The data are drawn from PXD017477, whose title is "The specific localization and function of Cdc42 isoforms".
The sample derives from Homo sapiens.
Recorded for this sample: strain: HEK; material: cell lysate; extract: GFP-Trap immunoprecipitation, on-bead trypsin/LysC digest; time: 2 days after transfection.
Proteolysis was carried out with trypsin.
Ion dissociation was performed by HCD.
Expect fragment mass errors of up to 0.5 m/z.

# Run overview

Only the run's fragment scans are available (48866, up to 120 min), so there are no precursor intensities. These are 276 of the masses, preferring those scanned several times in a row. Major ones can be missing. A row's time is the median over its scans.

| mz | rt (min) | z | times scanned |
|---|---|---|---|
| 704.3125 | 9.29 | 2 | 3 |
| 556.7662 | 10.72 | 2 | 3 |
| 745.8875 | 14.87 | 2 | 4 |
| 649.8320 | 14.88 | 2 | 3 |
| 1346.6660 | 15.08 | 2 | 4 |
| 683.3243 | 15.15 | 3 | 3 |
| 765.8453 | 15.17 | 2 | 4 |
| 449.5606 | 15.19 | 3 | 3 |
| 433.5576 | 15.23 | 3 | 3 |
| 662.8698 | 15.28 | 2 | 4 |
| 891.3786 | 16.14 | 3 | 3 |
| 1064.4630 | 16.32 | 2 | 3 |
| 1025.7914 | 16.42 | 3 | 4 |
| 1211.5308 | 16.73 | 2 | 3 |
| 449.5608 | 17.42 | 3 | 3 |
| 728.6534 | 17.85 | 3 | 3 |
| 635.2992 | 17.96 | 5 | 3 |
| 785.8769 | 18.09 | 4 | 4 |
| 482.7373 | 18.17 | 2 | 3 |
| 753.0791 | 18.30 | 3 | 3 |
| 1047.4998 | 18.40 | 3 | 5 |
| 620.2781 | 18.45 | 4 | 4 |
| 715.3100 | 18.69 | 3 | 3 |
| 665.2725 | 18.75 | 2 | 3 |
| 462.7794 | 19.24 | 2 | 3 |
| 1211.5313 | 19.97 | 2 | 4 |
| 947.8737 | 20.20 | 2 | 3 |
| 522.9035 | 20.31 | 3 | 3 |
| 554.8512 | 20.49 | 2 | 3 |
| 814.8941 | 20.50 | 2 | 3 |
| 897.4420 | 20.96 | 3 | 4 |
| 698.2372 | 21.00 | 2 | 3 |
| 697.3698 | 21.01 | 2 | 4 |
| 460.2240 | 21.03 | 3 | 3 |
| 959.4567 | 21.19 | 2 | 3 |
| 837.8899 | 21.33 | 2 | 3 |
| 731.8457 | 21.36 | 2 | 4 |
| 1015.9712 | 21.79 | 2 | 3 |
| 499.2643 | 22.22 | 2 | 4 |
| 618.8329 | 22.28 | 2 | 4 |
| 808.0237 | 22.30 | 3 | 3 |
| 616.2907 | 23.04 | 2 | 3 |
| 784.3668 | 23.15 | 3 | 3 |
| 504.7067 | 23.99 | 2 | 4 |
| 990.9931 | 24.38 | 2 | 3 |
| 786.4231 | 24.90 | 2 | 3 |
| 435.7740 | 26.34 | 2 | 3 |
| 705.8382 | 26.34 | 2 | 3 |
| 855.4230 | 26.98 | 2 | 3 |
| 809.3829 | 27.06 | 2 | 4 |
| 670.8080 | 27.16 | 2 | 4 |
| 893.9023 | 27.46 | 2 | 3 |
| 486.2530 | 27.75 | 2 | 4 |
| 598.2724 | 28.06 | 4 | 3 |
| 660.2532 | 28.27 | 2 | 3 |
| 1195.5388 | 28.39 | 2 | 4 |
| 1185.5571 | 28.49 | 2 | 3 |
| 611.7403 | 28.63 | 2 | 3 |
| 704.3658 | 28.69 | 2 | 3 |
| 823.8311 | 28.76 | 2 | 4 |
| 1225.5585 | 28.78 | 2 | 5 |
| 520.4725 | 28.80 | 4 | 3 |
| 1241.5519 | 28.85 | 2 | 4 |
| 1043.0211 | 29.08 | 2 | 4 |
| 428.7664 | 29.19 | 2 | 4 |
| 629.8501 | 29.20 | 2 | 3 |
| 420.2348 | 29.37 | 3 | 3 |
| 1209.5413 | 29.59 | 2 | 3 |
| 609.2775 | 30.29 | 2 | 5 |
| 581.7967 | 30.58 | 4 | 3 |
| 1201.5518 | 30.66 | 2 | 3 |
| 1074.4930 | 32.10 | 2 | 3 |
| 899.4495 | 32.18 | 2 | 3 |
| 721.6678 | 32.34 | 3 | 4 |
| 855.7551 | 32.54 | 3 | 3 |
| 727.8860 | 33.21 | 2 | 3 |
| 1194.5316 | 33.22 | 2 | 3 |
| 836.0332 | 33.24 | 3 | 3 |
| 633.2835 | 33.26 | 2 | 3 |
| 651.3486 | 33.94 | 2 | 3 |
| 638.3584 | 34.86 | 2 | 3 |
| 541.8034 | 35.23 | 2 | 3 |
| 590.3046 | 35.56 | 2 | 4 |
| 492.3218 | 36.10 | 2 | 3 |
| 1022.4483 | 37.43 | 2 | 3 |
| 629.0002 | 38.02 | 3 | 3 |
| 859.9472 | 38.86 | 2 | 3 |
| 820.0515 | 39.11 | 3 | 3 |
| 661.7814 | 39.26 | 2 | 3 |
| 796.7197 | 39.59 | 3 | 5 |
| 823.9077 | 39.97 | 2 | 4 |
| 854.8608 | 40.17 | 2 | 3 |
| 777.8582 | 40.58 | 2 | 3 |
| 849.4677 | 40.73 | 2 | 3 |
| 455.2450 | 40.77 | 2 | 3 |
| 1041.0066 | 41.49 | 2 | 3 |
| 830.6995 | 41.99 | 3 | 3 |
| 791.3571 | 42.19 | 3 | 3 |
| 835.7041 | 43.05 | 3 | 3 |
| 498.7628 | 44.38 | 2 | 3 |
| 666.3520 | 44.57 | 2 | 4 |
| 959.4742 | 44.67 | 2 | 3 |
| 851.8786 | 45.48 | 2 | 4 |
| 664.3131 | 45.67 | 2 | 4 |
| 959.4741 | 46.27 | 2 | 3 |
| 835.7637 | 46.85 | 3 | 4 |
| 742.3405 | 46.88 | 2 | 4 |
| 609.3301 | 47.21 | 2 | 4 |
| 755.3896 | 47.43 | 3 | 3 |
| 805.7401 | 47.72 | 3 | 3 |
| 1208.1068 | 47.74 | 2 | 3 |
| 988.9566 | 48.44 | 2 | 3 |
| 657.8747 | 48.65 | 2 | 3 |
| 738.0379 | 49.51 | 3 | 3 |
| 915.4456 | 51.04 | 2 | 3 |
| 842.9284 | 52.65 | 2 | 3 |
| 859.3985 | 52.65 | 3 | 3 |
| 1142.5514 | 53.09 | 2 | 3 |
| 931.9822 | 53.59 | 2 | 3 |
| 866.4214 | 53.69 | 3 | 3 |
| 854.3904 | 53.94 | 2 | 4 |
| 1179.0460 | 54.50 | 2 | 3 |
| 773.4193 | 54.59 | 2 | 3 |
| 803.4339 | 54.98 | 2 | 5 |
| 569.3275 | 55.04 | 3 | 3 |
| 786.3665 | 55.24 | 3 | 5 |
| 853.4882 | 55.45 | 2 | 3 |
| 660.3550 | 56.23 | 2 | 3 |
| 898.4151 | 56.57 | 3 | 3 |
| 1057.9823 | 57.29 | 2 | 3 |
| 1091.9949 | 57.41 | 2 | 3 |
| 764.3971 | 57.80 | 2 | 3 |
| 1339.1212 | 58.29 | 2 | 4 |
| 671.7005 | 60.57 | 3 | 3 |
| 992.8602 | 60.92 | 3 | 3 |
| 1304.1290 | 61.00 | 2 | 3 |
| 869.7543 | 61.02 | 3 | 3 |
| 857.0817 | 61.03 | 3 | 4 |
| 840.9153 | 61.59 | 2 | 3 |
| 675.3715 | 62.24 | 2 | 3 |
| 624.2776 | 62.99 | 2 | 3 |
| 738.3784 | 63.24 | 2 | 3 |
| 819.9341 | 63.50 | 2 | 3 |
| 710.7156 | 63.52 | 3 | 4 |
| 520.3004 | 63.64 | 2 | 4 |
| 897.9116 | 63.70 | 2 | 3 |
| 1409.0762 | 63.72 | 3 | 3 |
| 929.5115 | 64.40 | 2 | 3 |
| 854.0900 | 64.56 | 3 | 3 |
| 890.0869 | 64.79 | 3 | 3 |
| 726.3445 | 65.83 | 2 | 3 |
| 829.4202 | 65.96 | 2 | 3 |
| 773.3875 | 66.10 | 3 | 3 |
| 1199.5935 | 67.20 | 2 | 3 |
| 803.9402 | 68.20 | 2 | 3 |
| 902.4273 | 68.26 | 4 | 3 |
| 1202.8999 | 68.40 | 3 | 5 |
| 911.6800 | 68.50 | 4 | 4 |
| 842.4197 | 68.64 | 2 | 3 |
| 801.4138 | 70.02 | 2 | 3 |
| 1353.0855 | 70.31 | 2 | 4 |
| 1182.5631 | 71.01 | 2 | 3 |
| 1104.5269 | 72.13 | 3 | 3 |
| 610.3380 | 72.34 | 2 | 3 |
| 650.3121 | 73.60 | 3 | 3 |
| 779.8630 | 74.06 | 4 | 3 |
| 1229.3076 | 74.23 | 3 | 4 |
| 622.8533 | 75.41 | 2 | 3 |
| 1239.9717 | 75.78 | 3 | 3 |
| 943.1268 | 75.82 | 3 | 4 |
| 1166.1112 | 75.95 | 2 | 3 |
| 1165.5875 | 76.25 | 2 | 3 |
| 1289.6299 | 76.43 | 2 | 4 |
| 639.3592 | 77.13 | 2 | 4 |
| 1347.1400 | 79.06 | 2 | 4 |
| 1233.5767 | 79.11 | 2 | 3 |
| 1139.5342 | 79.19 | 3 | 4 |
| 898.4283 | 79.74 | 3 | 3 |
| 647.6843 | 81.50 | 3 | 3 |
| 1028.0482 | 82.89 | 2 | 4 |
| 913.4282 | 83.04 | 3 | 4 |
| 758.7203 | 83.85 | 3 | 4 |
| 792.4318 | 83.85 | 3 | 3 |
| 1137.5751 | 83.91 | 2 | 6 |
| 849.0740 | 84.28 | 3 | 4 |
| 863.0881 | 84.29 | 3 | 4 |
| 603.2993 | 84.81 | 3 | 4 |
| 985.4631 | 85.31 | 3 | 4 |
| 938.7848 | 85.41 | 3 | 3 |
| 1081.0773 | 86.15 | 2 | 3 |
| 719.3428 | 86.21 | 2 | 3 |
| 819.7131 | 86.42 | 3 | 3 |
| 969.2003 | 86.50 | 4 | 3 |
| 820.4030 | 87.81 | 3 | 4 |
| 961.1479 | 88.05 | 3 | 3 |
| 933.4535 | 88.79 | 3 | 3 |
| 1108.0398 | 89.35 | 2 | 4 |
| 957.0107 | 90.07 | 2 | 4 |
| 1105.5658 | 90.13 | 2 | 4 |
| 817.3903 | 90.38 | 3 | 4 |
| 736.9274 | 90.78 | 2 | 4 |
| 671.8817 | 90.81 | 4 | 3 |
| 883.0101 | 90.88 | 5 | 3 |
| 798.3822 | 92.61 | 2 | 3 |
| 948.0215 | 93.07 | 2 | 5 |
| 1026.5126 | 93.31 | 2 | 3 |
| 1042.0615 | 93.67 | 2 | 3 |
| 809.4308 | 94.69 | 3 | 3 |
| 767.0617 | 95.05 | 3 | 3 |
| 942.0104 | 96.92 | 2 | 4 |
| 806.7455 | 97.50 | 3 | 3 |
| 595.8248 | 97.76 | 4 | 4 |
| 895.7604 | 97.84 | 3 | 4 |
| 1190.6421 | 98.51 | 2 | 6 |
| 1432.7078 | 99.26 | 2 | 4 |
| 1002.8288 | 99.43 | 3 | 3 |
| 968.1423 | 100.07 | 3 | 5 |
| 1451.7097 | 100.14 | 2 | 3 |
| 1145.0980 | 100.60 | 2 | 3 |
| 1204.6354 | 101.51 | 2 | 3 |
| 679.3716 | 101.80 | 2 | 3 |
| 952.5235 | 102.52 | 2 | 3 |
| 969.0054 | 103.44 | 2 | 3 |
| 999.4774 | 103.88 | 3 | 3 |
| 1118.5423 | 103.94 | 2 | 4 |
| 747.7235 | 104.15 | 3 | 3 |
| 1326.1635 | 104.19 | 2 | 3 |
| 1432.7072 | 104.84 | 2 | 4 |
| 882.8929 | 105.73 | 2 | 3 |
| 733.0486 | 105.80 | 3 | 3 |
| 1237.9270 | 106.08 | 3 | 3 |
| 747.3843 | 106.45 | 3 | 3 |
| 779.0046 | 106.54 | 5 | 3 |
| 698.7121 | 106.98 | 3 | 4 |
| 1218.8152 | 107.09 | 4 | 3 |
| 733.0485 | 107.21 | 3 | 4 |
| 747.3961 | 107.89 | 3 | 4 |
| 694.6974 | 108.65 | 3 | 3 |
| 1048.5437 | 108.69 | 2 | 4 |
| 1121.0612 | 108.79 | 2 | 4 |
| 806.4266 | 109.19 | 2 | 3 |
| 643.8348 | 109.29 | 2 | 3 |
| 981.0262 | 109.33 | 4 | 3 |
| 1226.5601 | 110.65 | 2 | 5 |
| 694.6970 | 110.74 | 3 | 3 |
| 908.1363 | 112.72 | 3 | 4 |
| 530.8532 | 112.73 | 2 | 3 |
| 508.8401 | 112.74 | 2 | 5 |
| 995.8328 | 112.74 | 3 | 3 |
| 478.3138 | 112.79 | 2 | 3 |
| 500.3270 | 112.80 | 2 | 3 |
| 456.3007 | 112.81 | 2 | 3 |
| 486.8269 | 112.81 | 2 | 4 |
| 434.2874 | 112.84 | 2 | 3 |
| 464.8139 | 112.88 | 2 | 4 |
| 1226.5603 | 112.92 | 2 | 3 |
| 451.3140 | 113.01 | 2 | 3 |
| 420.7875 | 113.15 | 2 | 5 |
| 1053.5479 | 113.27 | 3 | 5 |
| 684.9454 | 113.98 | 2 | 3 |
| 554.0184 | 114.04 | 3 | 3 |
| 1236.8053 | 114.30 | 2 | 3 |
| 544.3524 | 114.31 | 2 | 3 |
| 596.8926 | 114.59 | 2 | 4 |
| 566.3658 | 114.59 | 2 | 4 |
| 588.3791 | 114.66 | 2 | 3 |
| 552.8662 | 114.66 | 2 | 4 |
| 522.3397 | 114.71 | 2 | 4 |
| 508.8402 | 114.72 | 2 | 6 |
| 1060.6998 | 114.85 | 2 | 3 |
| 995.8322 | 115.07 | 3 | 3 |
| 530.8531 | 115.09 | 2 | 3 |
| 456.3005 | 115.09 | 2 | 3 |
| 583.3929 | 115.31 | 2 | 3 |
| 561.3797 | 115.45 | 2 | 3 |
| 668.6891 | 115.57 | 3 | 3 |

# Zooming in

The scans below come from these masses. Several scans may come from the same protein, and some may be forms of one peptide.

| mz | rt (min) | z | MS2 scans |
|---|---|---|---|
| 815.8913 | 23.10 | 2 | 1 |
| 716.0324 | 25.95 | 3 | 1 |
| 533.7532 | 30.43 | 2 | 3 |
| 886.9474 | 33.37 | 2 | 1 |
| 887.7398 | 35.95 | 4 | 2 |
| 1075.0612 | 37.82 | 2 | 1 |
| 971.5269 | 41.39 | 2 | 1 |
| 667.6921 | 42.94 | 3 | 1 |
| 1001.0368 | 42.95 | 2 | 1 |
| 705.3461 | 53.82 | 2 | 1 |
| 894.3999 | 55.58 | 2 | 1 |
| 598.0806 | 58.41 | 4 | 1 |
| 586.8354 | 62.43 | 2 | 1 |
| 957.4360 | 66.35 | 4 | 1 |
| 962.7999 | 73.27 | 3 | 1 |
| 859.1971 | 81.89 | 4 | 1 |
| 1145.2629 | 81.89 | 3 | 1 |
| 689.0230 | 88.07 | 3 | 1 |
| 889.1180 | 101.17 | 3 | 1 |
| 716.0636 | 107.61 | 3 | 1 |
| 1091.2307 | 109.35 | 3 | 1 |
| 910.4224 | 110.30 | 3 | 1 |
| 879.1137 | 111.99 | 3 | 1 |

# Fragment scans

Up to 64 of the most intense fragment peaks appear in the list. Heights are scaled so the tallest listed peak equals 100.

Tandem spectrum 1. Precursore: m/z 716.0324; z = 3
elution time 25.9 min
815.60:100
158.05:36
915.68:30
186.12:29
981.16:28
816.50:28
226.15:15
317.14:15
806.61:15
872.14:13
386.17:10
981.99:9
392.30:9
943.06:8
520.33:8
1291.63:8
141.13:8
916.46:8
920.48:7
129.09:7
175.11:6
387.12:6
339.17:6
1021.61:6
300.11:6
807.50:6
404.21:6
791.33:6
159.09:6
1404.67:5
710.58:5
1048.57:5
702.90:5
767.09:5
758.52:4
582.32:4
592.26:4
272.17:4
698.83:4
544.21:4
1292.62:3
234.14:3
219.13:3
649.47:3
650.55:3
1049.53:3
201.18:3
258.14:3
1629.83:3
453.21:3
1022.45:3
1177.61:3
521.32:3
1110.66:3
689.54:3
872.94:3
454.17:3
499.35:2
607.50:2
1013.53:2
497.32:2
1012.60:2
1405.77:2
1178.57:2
Top hit: NAMSLPQLNEKEAAEKGTSK (0.99)
Peak labels:
- 129.09: y1-H2O
- 158.05: a2
- 186.12: b2
- 234.14: y2
- 300.11: b3-NH3
- 317.14: b3
- 386.17: b4-H2O
- 392.30: y4
- 404.21: b4
- 499.35: b5-H2O
- 520.33: y5
- 521.32: y5 isotope
- 649.47: y6
- 702.90: y13++
- 767.09: y14++
- 791.33: y8
- 806.61: y15-H2O++
- 815.60: y15++
- 872.14: y16++
- 915.68: y17++
- 920.48: y9
- 981.16: y18++
- 1048.57: y10
- 1049.53: y10 isotope
- 1177.61: y11
- 1178.57: y11 isotope
- 1291.63: y12
- 1292.62: y12 isotope
- 1404.67: y13
- 1405.77: y13 isotope
- 1629.83: y15

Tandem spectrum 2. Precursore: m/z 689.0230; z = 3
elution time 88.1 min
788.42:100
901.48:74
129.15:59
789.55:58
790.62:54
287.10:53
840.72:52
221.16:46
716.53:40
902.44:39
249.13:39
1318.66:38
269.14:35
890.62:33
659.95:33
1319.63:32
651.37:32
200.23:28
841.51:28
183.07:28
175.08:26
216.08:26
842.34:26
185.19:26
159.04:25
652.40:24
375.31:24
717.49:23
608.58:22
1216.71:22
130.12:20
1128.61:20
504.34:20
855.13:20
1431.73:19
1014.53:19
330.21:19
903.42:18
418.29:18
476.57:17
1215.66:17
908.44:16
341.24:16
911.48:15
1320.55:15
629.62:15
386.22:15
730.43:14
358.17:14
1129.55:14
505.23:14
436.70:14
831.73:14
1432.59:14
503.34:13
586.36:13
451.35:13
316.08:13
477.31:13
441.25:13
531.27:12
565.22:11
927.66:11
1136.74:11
Top hit: ASQVTFLCSNIIHFESLR (0.90)
Peak labels:
- 159.04: b2
- 175.08: y1
- 269.14: b3-H2O
- 287.10: b3
- 358.17: y3-NH3 or a4
- 375.31: y3
- 386.22: b4
- 451.35: y7++
- 504.34: y4
- 565.22: y9++
- 608.58: y10++
- 651.37: y5
- 659.95: y11++
- 716.53: y12++
- 730.43: b7-NH3
- 788.42: y6
- 789.55: y6 isotope
- 840.72: y14++
- 901.48: y7
- 902.44: y7 isotope
- 1014.53: y8
- 1128.61: y9
- 1129.55: y9 isotope
- 1215.66: y10
- 1318.66: y11
- 1319.63: y11 isotope
- 1431.73: y12
- 1432.59: y12 isotope

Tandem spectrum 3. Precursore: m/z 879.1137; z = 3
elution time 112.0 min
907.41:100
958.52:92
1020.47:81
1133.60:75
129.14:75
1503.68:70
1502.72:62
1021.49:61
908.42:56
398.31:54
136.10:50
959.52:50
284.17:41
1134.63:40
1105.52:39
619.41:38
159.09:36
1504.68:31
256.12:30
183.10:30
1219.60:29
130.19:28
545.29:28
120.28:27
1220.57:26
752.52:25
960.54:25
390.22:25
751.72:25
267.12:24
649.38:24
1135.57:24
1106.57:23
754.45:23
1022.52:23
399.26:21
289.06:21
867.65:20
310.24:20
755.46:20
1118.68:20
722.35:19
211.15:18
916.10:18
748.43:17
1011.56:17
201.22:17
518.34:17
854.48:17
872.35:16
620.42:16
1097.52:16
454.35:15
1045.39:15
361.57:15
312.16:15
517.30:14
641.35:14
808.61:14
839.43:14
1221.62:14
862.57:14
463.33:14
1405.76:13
Top hit: HEPVGVCGQIIPWNFPLVMQGWK (0.90)
Peak labels:
- 129.14: y1-H2O
- 159.09: Imm-W
- 267.12: b2
- 310.24: b6++
- 361.57: b7++
- 390.22: y3
- 454.35: b9++
- 463.33: b4
- 518.34: y4
- 619.41: b6
- 620.42: b6 isotope
- 649.38: y5
- 722.35: b7
- 748.43: y6
- 751.72: y12++
- 808.61: y13++
- 839.43: b15++
- 907.41: b9
- 908.42: b9 isotope
- 958.52: y8
- 959.52: y8 isotope
- 1020.47: b10
- 1021.49: b10 isotope
- 1105.52: y9
- 1106.57: y9 isotope
- 1133.60: b11
- 1134.63: b11 isotope
- 1219.60: y10
- 1220.57: y10 isotope
- 1405.76: y11
- 1502.72: y12
- 1503.68: y12 isotope

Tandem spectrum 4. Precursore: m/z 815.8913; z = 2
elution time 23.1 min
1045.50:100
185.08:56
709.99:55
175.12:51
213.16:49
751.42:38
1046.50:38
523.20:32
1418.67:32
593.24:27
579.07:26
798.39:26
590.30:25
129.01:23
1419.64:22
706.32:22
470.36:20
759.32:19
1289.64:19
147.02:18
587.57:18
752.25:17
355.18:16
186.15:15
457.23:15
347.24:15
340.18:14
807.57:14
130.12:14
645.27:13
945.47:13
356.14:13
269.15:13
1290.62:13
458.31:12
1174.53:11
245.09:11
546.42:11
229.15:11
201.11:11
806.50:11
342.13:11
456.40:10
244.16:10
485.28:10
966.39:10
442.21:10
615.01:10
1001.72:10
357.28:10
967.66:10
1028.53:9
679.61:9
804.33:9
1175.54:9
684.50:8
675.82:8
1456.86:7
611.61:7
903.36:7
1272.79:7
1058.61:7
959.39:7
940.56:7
Top hit: IVEDEPNKICEADR (0.90)
Peak labels:
- 175.12: y1
- 185.08: a2
- 213.16: b2
- 342.13: b3
- 457.23: b4
- 523.20: y9++
- 593.24: y5
- 645.27: y11++
- 706.32: y6
- 709.99: y12++
- 759.32: y13++
- 1028.53: y9-NH3
- 1045.50: y9
- 1046.50: y9 isotope
- 1174.53: y10
- 1175.54: y10 isotope
- 1289.64: y11
- 1290.62: y11 isotope
- 1418.67: y12
- 1419.64: y12 isotope

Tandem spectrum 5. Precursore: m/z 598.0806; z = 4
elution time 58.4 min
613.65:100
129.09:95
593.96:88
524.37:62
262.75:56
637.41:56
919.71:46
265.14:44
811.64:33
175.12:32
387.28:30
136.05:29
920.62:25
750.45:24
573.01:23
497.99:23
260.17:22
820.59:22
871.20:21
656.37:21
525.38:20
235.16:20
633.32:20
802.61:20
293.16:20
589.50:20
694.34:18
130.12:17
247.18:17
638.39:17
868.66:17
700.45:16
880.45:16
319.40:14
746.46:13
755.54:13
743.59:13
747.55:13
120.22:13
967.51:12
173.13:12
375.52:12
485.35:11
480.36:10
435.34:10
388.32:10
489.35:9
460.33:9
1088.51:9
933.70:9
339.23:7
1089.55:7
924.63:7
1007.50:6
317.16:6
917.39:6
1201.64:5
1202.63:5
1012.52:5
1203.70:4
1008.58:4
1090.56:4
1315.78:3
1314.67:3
Top hit: EYMKPHVRPIMQELLHIVR (0.99)
Peak labels:
- 136.05: Imm-Y
- 175.12: y1
- 262.75: y4++
- 265.14: a2
- 293.16: b2
- 319.40: y5++
- 387.28: y3
- 388.32: y3 isotope
- 524.37: y4
- 525.38: y4 isotope
- 593.96: prec-H2O++++
- 613.65: y15+++
- 637.41: y5
- 638.39: y5 isotope
- 656.37: y16+++
- 750.45: y6
- 802.61: y13++
- 811.64: b13-H2O++
- 820.59: b13++
- 871.20: y14++
- 919.71: y15++
- 924.63: b15-H2O++
- 933.70: b15++
- 1007.50: y8
- 1008.58: y8 isotope

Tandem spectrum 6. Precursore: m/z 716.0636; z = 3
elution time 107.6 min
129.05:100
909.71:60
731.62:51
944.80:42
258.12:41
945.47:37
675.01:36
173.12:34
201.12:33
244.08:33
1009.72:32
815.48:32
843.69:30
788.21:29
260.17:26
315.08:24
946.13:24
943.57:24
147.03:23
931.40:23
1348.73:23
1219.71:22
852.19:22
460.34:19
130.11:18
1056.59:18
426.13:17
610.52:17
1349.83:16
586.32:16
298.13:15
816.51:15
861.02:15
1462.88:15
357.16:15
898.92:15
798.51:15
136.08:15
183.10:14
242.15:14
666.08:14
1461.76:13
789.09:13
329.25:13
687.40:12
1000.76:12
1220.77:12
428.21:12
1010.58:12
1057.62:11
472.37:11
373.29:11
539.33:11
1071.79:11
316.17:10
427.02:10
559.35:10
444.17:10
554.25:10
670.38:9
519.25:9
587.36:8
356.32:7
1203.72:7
Top hit: GAEADQIIEYLKQQVSLLK (0.99)
Peak labels:
- 129.05: b2
- 136.08: Imm-Y
- 147.03: y1
- 242.15: y2-H2O
- 258.12: b3
- 260.17: y2
- 329.25: b4
- 356.32: y3-NH3
- 373.29: y3
- 426.13: b5-H2O
- 444.17: b5
- 460.34: y4
- 472.37: y8++
- 554.25: b6-H2O
- 559.35: y5
- 610.52: y10++
- 666.08: y11-H2O++ or b12++
- 670.38: y6-NH3
- 675.01: y11++
- 687.40: y6
- 731.62: y12++
- 788.21: y13++
- 798.51: b8 or y7-NH3
- 815.48: y7
- 816.51: y7 isotope
- 852.19: y14++
- 909.71: y15++
- 943.57: y8
- 944.80: y16++
- 1000.76: b18++ or y17-H2O++
- 1009.72: y17++
- 1056.59: y9
- 1057.62: y9 isotope
- 1203.72: b11
- 1219.71: y10
- 1220.77: y10 isotope
- 1348.73: y11
- 1349.83: y11 isotope
- 1461.76: y12
- 1462.88: y12 isotope

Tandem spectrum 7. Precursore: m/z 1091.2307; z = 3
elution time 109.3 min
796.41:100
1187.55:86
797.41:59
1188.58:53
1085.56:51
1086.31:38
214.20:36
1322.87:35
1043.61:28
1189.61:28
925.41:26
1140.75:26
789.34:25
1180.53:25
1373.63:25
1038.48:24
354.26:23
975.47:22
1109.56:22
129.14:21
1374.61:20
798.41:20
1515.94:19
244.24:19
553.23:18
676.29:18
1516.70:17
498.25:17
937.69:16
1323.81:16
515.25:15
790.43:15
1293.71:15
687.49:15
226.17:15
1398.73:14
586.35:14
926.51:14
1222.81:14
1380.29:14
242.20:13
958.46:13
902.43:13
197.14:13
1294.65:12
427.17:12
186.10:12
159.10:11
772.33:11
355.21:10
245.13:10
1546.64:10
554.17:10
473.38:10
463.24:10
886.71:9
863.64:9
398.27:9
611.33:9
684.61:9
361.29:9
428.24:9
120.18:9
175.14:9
Top hit: QLSDAISIIGREDFPQKWPDLLTEMVNR (0.90)
Peak labels:
- 120.18: Imm-F
- 159.10: Imm-W
- 175.14: y1
- 214.20: a2
- 242.20: b2
- 427.17: b4-NH3
- 498.25: b5-NH3
- 515.25: b5
- 611.33: b6-NH3
- 687.49: y11++
- 937.69: y15++
- 958.46: y8-NH3
- 975.47: y8
- 1085.56: prec-H2O+++
- 1187.55: y10
- 1188.58: y10 isotope
- 1222.81: y20++
- 1322.87: y22++
- 1373.63: y11
- 1374.61: y11 isotope
- 1398.73: b13
- 1515.94: y26++

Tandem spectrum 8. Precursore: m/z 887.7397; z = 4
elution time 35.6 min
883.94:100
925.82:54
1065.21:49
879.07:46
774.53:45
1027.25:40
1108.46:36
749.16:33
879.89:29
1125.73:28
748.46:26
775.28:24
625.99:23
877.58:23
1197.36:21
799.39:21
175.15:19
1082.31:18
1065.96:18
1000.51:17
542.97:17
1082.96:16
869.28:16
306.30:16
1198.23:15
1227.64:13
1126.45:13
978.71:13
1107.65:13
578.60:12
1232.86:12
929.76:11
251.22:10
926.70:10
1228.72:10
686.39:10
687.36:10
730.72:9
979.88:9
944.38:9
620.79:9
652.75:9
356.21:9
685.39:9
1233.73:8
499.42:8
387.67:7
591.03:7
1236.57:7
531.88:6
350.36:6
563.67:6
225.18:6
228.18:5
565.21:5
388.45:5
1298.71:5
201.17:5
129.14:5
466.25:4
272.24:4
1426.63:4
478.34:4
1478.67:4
Top hit: not identified

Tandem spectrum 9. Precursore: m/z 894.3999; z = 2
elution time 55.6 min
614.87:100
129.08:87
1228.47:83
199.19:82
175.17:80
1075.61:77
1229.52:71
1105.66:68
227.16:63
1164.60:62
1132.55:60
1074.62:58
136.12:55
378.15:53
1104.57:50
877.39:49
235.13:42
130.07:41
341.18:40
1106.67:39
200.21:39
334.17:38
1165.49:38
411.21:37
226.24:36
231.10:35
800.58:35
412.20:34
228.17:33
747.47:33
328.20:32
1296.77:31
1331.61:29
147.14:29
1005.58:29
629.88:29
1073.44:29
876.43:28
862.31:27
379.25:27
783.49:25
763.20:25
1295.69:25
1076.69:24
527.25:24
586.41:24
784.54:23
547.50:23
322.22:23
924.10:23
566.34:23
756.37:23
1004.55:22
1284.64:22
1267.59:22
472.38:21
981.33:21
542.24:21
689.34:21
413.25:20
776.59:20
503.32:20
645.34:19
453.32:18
Top hit: LLTECPPMM[+15.9949]DTEYTK (0.50); else LLTECPPM[+15.9949]MDTEYTK (0.40)
Too few site-determining ions to place the modification firmly.
Peak labels under the best match:
- 129.08: y1-H2O
- 136.12: Imm-Y
- 147.14: y1
- 199.19: a2
- 227.16: b2
- 328.20: b3
- 411.21: y3
- 542.24: b5-H2O
- 566.34: y9++
- 614.87: y10++
- 756.37: y6
- 1228.47: y10
- 1229.52: y10 isotope
- 1331.61: y11

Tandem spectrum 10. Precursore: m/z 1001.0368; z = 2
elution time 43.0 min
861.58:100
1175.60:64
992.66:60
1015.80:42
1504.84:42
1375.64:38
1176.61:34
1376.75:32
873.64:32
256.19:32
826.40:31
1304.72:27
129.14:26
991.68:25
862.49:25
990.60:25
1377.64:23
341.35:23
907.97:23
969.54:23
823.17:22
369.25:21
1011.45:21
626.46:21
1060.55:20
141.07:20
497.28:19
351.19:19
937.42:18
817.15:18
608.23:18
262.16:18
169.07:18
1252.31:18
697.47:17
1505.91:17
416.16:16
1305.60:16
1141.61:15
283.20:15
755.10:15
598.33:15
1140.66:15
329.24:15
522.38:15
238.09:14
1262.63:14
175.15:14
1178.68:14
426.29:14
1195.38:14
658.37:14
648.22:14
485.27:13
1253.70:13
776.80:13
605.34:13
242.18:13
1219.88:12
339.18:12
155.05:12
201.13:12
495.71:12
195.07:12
Top hit: APSLKEAEGKEPELFLSR (0.99)
Peak labels:
- 141.07: a2
- 169.07: b2
- 175.15: y1
- 238.09: b3-H2O
- 256.19: b3
- 262.16: y2
- 341.35: a4
- 351.19: b4-H2O
- 369.25: b4
- 497.28: b5
- 522.38: y4
- 598.33: a6
- 608.23: b6-H2O
- 626.46: b6
- 697.47: b7
- 817.15: y14++
- 826.40: b8
- 861.58: y7
- 862.49: y7 isotope
- 873.64: y15++
- 990.60: y8
- 1011.45: b10
- 1140.66: b11
- 1175.60: y10
- 1176.61: y10 isotope
- 1304.72: y11
- 1305.60: y11 isotope
- 1375.64: y12
- 1376.75: y12 isotope
- 1504.84: y13
- 1505.91: y13 isotope

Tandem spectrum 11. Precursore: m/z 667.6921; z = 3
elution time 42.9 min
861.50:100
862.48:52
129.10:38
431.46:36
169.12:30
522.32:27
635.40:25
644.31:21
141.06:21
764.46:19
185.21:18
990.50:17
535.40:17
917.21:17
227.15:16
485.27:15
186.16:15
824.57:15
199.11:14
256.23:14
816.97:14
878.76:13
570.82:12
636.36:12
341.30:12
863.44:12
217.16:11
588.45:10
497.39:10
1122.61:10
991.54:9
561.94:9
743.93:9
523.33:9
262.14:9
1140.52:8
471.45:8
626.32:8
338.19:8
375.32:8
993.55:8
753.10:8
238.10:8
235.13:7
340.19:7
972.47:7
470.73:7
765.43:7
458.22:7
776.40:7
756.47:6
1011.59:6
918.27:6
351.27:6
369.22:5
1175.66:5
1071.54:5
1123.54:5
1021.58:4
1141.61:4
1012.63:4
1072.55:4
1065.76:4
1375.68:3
Same neutral mass as scan 10, at another charge and at about the same time. Recurring here: that scan's b11, y2, y4, y7, y8, y10, y12 and y14++.
Top hit: APSLKEAEGKEPELFLSR (0.99)
Peak labels:
- 141.06: a2
- 169.12: b2
- 185.21: b4++
- 238.10: b3-H2O
- 256.23: b3
- 262.14: y2
- 351.27: b4-H2O
- 369.22: b4
- 375.32: y3
- 431.46: y7++
- 497.39: b5 or b10-H2O++
- 522.32: y4
- 523.33: y4 isotope
- 561.94: b11-H2O++
- 570.82: b11++
- 588.45: y10++
- 626.32: b6
- 635.40: y5
- 636.36: y5 isotope
- 743.93: y13-H2O++
- 753.10: y13++
- 764.46: y6
- 765.43: y6 isotope
- 816.97: y14++
- 861.50: y7
- 862.48: y7 isotope
- 917.21: y16++
- 972.47: y8-H2O
- 990.50: y8
- 991.54: y8 isotope
- 993.55: b10-H2O
- 1011.59: b10
- 1012.63: b10 isotope
- 1122.61: b11-H2O
- 1140.52: b11
- 1141.61: b11 isotope
- 1175.66: y10
- 1375.68: y12

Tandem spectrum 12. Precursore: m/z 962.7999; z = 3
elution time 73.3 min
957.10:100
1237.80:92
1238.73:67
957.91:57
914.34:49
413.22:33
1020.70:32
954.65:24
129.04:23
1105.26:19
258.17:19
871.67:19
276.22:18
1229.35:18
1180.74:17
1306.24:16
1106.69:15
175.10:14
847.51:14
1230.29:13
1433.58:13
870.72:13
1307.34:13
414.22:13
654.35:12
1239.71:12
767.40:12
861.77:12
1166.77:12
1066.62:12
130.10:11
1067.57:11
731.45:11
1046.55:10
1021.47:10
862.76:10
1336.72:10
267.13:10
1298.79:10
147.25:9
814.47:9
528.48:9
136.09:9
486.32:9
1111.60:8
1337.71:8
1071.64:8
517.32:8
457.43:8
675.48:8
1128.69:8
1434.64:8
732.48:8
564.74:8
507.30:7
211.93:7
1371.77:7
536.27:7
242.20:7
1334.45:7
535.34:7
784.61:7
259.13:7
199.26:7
Top hit: NPEGRFPDLTVELNRWDTAFDHEK (0.90)
Peak labels:
- 147.25: y1
- 211.93: b2
- 258.17: y2-H2O
- 276.22: y2
- 413.22: y3
- 414.22: y3 isotope
- 457.43: b8++
- 528.48: y4
- 536.27: b5-H2O
- 675.48: y5
- 847.51: y7
- 914.34: b23+++
- 957.10: prec-H2O+++
- 1020.70: b17++
- 1106.69: b19++
- 1237.80: b21++
- 1306.24: b22++

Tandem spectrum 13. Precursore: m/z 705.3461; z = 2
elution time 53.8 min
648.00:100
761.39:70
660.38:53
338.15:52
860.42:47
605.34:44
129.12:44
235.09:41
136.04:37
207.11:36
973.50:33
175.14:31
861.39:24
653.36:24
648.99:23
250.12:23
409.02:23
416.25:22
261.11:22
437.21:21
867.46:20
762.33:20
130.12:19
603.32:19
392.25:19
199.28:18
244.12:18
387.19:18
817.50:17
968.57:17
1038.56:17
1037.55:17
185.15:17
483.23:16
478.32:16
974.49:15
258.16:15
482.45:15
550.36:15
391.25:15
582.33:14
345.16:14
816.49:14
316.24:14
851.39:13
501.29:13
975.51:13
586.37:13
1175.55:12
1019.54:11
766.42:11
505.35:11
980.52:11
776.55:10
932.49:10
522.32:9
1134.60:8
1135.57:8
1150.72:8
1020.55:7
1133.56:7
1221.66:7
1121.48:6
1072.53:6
Top hit: AYCVLVTGPNMGGK (0.90)
Peak labels:
- 129.12: y1-H2O
- 136.04: Imm-Y
- 207.11: a2
- 235.09: b2
- 244.12: y3-NH3
- 261.11: y3
- 338.15: b3
- 392.25: y4
- 437.21: b4
- 522.32: a5
- 550.36: b5
- 586.37: y6-NH3
- 603.32: y6
- 660.38: y7
- 761.39: y8
- 762.33: y8 isotope
- 860.42: y9
- 861.39: y9 isotope
- 973.50: y10
- 974.49: y10 isotope
- 1072.53: y11
- 1121.48: a11
- 1175.55: y12

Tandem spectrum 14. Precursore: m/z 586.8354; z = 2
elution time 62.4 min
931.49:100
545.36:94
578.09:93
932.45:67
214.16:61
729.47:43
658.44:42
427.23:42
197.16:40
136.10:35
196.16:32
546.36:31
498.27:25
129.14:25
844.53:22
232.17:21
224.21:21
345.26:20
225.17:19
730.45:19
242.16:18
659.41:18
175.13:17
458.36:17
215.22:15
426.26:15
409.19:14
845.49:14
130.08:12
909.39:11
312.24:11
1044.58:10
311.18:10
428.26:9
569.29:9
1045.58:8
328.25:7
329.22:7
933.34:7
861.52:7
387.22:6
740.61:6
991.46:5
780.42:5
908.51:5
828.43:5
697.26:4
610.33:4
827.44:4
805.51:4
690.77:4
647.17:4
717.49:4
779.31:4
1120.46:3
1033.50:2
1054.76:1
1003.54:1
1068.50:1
Top hit: QLSDAISIIGR (0.99)
Peak labels:
- 175.13: y1
- 214.16: a2 or y2-H2O
- 224.21: b2-H2O
- 232.17: y2
- 242.16: b2
- 311.18: b3-H2O
- 312.24: b3-NH3
- 328.25: y3-NH3
- 329.22: b3
- 345.26: y3
- 426.26: b4-H2O
- 427.23: b4-NH3
- 428.26: b4-NH3 isotope
- 458.36: y4
- 498.27: b5-NH3
- 545.36: y5
- 546.36: y5 isotope
- 578.09: prec-H2O++
- 610.33: b6-H2O
- 658.44: y6
- 659.41: y6 isotope
- 697.26: b7-H2O
- 729.47: y7
- 730.45: y7 isotope
- 827.44: y8-NH3
- 828.43: b8
- 844.53: y8
- 845.49: y8 isotope
- 931.49: y9
- 932.45: y9 isotope
- 1044.58: y10
- 1045.58: y10 isotope

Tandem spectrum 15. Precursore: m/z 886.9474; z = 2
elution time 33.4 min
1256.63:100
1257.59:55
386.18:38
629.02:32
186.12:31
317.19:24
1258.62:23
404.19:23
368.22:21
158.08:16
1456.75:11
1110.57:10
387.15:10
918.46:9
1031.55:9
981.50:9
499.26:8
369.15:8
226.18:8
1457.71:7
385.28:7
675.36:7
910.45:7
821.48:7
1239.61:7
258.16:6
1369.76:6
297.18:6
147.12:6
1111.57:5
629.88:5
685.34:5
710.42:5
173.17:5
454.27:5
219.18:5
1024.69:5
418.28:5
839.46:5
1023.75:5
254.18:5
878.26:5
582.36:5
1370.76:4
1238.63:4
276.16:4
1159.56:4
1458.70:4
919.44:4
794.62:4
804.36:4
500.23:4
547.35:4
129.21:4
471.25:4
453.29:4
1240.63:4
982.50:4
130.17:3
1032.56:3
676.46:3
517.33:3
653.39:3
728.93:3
Compared with scan 1, the neutral mass is about 373.20 Da lighter. The peaks in common include scan 1's b2, b3 and b4. Moved by the same mass: that scan's y5 to 147.12 (y1 here), y6 to 276.16 (y2 here), y8 to 418.28 (y4 here), y9 to 547.35 (y5 here), y10 to 675.36 (y6 here).
Top hit: NAMSLPQLNEKEAAEK (0.99)
Peak labels:
- 147.12: y1
- 158.08: a2
- 186.12: b2
- 258.16: y2-H2O
- 276.16: y2
- 317.19: b3
- 386.18: b4-H2O
- 404.19: b4
- 418.28: y4
- 499.26: b5-H2O
- 517.33: b5
- 547.35: y5
- 629.02: y11++
- 675.36: y6
- 676.46: y6 isotope
- 685.34: y12++
- 728.93: y13++
- 794.62: y14++
- 804.36: y7
- 918.46: y8
- 919.44: y8 isotope
- 1031.55: y9
- 1032.56: y9 isotope
- 1159.56: y10
- 1238.63: y11-H2O
- 1239.61: y11-NH3
- 1240.63: y11-NH3 isotope
- 1256.63: y11
- 1257.59: y11 isotope
- 1369.76: y12
- 1370.76: y12 isotope
- 1456.75: y13
- 1457.71: y13 isotope

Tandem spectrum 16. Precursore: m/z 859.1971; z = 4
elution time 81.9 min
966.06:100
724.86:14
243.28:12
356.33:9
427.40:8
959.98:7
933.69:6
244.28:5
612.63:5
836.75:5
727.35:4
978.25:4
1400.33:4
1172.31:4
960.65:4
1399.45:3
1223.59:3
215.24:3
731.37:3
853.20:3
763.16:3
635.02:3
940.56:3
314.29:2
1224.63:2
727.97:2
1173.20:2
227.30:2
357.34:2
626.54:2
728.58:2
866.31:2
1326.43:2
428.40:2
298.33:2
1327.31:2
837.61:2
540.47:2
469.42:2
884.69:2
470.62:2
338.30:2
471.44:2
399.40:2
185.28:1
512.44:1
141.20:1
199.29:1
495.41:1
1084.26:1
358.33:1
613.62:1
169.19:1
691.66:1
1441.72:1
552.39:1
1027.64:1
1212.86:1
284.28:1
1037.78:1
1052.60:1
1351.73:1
Top hit: IEILAPPNGSVPGDRITFDAFPGEPDKELNPK (0.99)
Peak labels:
- 215.24: a2
- 243.28: b2
- 356.33: b3
- 357.34: b3 isotope
- 469.42: b4
- 540.47: b5
- 612.63: y11++
- 866.31: b17++
- 940.56: y8
- 1172.31: y21++
- 1223.59: y11
- 1224.63: y11 isotope
- 1399.45: y26++

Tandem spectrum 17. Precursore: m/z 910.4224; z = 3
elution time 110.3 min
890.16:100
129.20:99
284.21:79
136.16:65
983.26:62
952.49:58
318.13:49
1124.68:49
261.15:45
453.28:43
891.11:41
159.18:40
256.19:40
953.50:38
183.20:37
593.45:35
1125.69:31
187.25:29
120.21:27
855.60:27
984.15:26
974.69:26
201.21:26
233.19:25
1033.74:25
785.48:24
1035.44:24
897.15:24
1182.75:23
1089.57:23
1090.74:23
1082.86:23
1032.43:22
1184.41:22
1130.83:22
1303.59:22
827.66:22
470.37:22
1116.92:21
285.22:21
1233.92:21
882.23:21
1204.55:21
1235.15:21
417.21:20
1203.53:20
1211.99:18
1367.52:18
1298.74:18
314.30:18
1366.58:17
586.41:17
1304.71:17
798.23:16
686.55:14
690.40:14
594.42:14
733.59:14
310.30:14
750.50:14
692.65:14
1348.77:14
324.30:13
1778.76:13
Top hit: MEGYPWWPCLVYNHPFDGTFIR with an M+1 precursor (0.90)
Peak labels:
- 120.21: Imm-F
- 136.16: Imm-Y
- 159.18: Imm-W
- 233.19: a2
- 261.15: b2
- 318.13: b3
- 417.21: y3-H2O
- 453.28: a4
- 593.45: y5
- 594.42: y5 isotope
- 690.40: y6-H2O
- 733.59: y12++
- 855.60: y7
- 890.16: y15++
- 952.49: y8
- 953.50: y8 isotope
- 983.26: y16++
- 1089.57: y9
- 1124.68: y18++
- 1203.53: y10
- 1211.99: b20-H2O++
- 1366.58: y11
- 1367.52: y11 isotope

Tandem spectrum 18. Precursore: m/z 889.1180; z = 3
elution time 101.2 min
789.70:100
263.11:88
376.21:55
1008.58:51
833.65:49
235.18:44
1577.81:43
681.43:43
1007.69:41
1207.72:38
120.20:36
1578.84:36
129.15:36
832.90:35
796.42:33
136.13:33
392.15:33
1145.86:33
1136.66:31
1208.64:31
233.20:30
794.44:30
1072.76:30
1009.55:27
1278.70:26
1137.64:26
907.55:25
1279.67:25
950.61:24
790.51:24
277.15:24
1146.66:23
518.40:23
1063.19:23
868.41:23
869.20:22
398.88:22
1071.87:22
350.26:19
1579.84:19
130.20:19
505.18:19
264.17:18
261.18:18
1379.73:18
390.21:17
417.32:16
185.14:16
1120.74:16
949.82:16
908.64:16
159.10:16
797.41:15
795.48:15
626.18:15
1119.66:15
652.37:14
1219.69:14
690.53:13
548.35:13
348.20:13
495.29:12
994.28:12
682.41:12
Top hit: FDIFEDYASPTTAAQTLLYTAAKK (0.99)
Peak labels:
- 120.20: Imm-F
- 129.15: y1-H2O
- 136.13: Imm-Y
- 235.18: a2
- 263.11: b2
- 348.20: a3
- 376.21: b3
- 417.32: y4
- 495.29: a4
- 505.18: b4-H2O or y9++
- 518.40: y5
- 652.37: b5
- 681.43: y6
- 682.41: y6 isotope
- 690.53: y13++
- 789.70: y15++
- 794.44: y7
- 795.48: y7 isotope
- 832.90: y16++
- 868.41: y17++
- 907.55: y8
- 908.64: y8 isotope
- 949.82: y18++
- 1007.69: y19++
- 1008.58: y9
- 1009.55: y9 isotope
- 1063.19: y20-H2O++
- 1071.87: y20++
- 1119.66: y10-NH3
- 1136.66: y10
- 1137.64: y10 isotope
- 1145.86: y21++
- 1207.72: y11
- 1208.64: y11 isotope
- 1278.70: y12
- 1279.67: y12 isotope
- 1379.73: y13
- 1577.81: y15
- 1578.84: y15 isotope

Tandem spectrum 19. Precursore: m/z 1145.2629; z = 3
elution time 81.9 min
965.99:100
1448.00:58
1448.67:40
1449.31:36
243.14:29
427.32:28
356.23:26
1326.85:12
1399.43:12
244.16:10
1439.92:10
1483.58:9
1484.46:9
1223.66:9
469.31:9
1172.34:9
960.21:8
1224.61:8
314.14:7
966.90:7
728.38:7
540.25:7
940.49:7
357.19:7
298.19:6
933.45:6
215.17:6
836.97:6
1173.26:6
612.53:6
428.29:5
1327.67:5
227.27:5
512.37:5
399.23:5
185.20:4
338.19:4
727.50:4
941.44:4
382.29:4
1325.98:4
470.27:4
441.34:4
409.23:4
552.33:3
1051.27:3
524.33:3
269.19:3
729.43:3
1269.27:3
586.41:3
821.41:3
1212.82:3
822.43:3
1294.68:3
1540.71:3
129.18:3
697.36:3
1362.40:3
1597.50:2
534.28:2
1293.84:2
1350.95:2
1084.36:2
Same neutral mass as scan 16, at another charge and at about the same time. Recurring here: scan 16's b2, b3, b4, b5, y8, y11, y21++ and y26++.
Top hit: IEILAPPNGSVPGDRITFDAFPGEPDKELNPK (0.90)
Peak labels:
- 129.18: y1-H2O
- 215.17: a2
- 243.14: b2
- 244.16: y2
- 338.19: b3-H2O
- 356.23: b3
- 357.19: b3 isotope
- 441.34: a4
- 469.31: b4
- 470.27: b4 isotope
- 512.37: a5
- 540.25: b5
- 728.38: y6
- 729.43: y6 isotope
- 940.49: y8
- 941.44: y8 isotope
- 1172.34: y21++
- 1223.66: y11
- 1224.61: y11 isotope
- 1293.84: y24++
- 1350.95: y25++
- 1399.43: y26++
- 1448.00: y27++
- 1483.58: y28++

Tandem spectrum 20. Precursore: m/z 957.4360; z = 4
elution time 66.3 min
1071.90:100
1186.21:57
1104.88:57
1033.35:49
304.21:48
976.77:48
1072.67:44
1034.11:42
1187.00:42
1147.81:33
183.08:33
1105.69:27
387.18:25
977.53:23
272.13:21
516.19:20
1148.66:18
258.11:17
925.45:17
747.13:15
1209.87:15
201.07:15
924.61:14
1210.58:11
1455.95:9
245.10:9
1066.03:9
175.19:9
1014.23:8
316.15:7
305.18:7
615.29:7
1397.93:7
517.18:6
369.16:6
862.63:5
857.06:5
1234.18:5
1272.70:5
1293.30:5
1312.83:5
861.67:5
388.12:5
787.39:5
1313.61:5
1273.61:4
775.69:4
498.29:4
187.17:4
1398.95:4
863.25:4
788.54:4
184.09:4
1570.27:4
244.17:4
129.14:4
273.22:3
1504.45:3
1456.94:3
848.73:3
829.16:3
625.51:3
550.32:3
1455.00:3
Top hit: unknown

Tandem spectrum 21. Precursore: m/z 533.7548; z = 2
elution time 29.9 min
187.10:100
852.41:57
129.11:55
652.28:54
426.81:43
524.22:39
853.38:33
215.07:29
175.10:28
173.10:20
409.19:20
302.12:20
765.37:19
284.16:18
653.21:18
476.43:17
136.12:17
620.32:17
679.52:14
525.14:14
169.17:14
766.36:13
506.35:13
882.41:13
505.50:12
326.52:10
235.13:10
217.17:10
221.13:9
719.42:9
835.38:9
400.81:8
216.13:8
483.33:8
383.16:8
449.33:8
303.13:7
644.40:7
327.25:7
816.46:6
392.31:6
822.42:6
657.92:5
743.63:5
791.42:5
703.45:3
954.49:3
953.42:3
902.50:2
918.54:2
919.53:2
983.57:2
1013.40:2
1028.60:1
Top hit: DVSLKDCMR (0.90)
Peak labels:
- 175.10: y1
- 187.10: a2
- 215.07: b2
- 284.16: b3-H2O
- 302.12: b3
- 383.16: y6++
- 409.19: y3
- 426.81: y7++
- 476.43: y8++
- 524.22: y4
- 525.14: y4 isotope
- 652.28: y5
- 653.21: y5 isotope
- 765.37: y6
- 835.38: y7-NH3
- 852.41: y7
- 853.38: y7 isotope

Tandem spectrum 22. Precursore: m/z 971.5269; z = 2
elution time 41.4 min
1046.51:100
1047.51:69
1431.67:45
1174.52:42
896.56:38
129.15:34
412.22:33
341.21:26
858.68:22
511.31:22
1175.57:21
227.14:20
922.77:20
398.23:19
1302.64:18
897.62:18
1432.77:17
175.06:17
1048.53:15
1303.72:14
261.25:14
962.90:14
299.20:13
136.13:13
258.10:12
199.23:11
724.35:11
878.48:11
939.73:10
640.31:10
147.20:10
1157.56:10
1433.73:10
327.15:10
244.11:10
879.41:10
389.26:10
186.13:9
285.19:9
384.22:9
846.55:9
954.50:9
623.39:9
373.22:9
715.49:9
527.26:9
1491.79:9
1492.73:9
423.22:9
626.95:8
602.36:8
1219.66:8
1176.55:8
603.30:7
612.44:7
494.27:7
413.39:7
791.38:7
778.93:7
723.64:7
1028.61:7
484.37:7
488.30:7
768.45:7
Top hit: IINAVEKQPLSSNMIER (0.99)
Peak labels:
- 175.06: y1
- 199.23: a2
- 227.14: b2
- 341.21: b3
- 384.22: a4
- 412.22: b4
- 413.39: b4 isotope
- 488.30: b9-H2O++
- 494.27: b5-NH3
- 511.31: b5
- 612.44: a6
- 623.39: b6-NH3
- 640.31: b6
- 768.45: b7
- 858.68: y15++
- 878.48: b8-H2O
- 896.56: b8
- 897.62: b8 isotope
- 1028.61: y9-H2O
- 1046.51: y9
- 1047.51: y9 isotope
- 1157.56: y10-NH3
- 1174.52: y10
- 1175.57: y10 isotope
- 1302.64: y11
- 1303.72: y11 isotope
- 1431.67: y12
- 1432.77: y12 isotope

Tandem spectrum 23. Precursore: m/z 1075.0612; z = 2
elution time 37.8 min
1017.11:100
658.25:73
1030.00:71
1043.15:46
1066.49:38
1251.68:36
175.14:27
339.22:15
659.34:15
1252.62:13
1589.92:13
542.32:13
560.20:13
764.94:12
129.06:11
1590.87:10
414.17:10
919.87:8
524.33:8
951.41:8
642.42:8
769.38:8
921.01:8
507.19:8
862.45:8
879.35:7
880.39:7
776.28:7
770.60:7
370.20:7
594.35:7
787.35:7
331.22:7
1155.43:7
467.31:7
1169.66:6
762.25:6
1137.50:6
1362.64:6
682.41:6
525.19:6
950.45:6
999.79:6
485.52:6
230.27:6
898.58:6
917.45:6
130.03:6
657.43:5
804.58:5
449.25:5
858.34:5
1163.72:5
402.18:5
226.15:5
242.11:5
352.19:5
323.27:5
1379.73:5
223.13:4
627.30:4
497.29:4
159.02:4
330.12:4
Top hit: TATGTQPLQPAPVTQPPKEST (0.90)
Peak labels:
- 331.22: b4
- 414.17: b5-H2O
- 542.32: y10++ or b6-H2O
- 560.20: b6
- 658.25: y6
- 659.34: y6 isotope
- 769.38: y7-NH3
- 1137.50: y11-NH3
- 1251.68: y12
- 1252.62: y12 isotope
- 1362.64: y13-NH3
- 1379.73: y13
- 1589.92: y15
- 1590.87: y15 isotope

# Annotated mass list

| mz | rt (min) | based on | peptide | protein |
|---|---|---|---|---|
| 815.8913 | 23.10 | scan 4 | IVEDEPNKICEADR | CSE1L |
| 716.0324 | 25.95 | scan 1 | NAMSLPQLNEKEAAEKGTSK | CDC42EP4 |
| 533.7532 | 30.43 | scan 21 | DVSLKDCMR | MSH6 |
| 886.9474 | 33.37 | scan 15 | NAMSLPQLNEKEAAEK | CDC42EP4 |
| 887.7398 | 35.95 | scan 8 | unlabelled | - |
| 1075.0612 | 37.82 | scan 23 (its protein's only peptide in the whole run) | TATGTQPLQPAPVTQPPKEST | RABGAP1L (rests on one peptide) |
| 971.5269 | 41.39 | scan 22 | IINAVEKQPLSSNMIER | POLE2 |
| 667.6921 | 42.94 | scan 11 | APSLKEAEGKEPELFLSR | IQCB1 |
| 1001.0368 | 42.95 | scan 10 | APSLKEAEGKEPELFLSR | IQCB1 |
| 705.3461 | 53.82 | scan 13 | AYCVLVTGPNMGGK | MSH6 |
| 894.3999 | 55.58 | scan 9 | LLTECPPMM[+15.9949]DTEYTK (site uncertain) | CSE1L |
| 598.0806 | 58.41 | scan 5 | EYMKPHVRPIMQELLHIVR | IPO8 |
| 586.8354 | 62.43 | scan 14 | QLSDAISIIGR | CSE1L |
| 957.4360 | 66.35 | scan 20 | unlabelled | - |
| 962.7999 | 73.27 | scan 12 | NPEGRFPDLTVELNRWDTAFDHEK | MSH6 |
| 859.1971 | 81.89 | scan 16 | IEILAPPNGSVPGDRITFDAFPGEPDKELNPK | AIMP1 |
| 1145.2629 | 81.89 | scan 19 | IEILAPPNGSVPGDRITFDAFPGEPDKELNPK | AIMP1 |
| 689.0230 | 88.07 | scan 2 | ASQVTFLCSNIIHFESLR | SMG1 |
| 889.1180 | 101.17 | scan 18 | FDIFEDYASPTTAAQTLLYTAAKK | IPO8 |
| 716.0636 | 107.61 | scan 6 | GAEADQIIEYLKQQVSLLK | AIMP1 |
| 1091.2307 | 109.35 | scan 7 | QLSDAISIIGREDFPQKWPDLLTEMVNR | CSE1L |
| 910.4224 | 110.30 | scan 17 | MEGYPWWPCLVYNHPFDGTFIR with an M+1 precursor | MSH6 |
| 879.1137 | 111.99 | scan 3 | HEPVGVCGQIIPWNFPLVMQGWK | ALDH1B1 |

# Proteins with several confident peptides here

- Scans 1 and 15: 2 peptides of Cdc42 effector protein 4 (CDC42EP4, Q9H3Q1). These scans cover residues 115-134 of its 356 residues.
- Scans 4, 7, 9 and 14: 4 peptides of Exportin-2 (CSE1L, P55060). These scans cover residues 76-89, 110-137 and 849-863 of its 971 residues.
- Scans 5 and 18: 2 peptides of Importin-8 (IPO8, O15397). These scans cover residues 381-404 and 534-552 of its 1037 residues.
- Scans 6, 16 and 19: 2 peptides of Aminoacyl tRNA synthase complex-interacting multifunctional protein 1 (AIMP1, Q12904). These scans cover residues 15-33 and 236-267 of its 312 residues.
- Scans 12, 13, 17 and 21: 4 peptides of DNA mismatch repair protein Msh6 (MSH6, P52701). These scans cover residues 100-121, 897-920, 1026-1034 and 1127-1140 of its 1360 residues.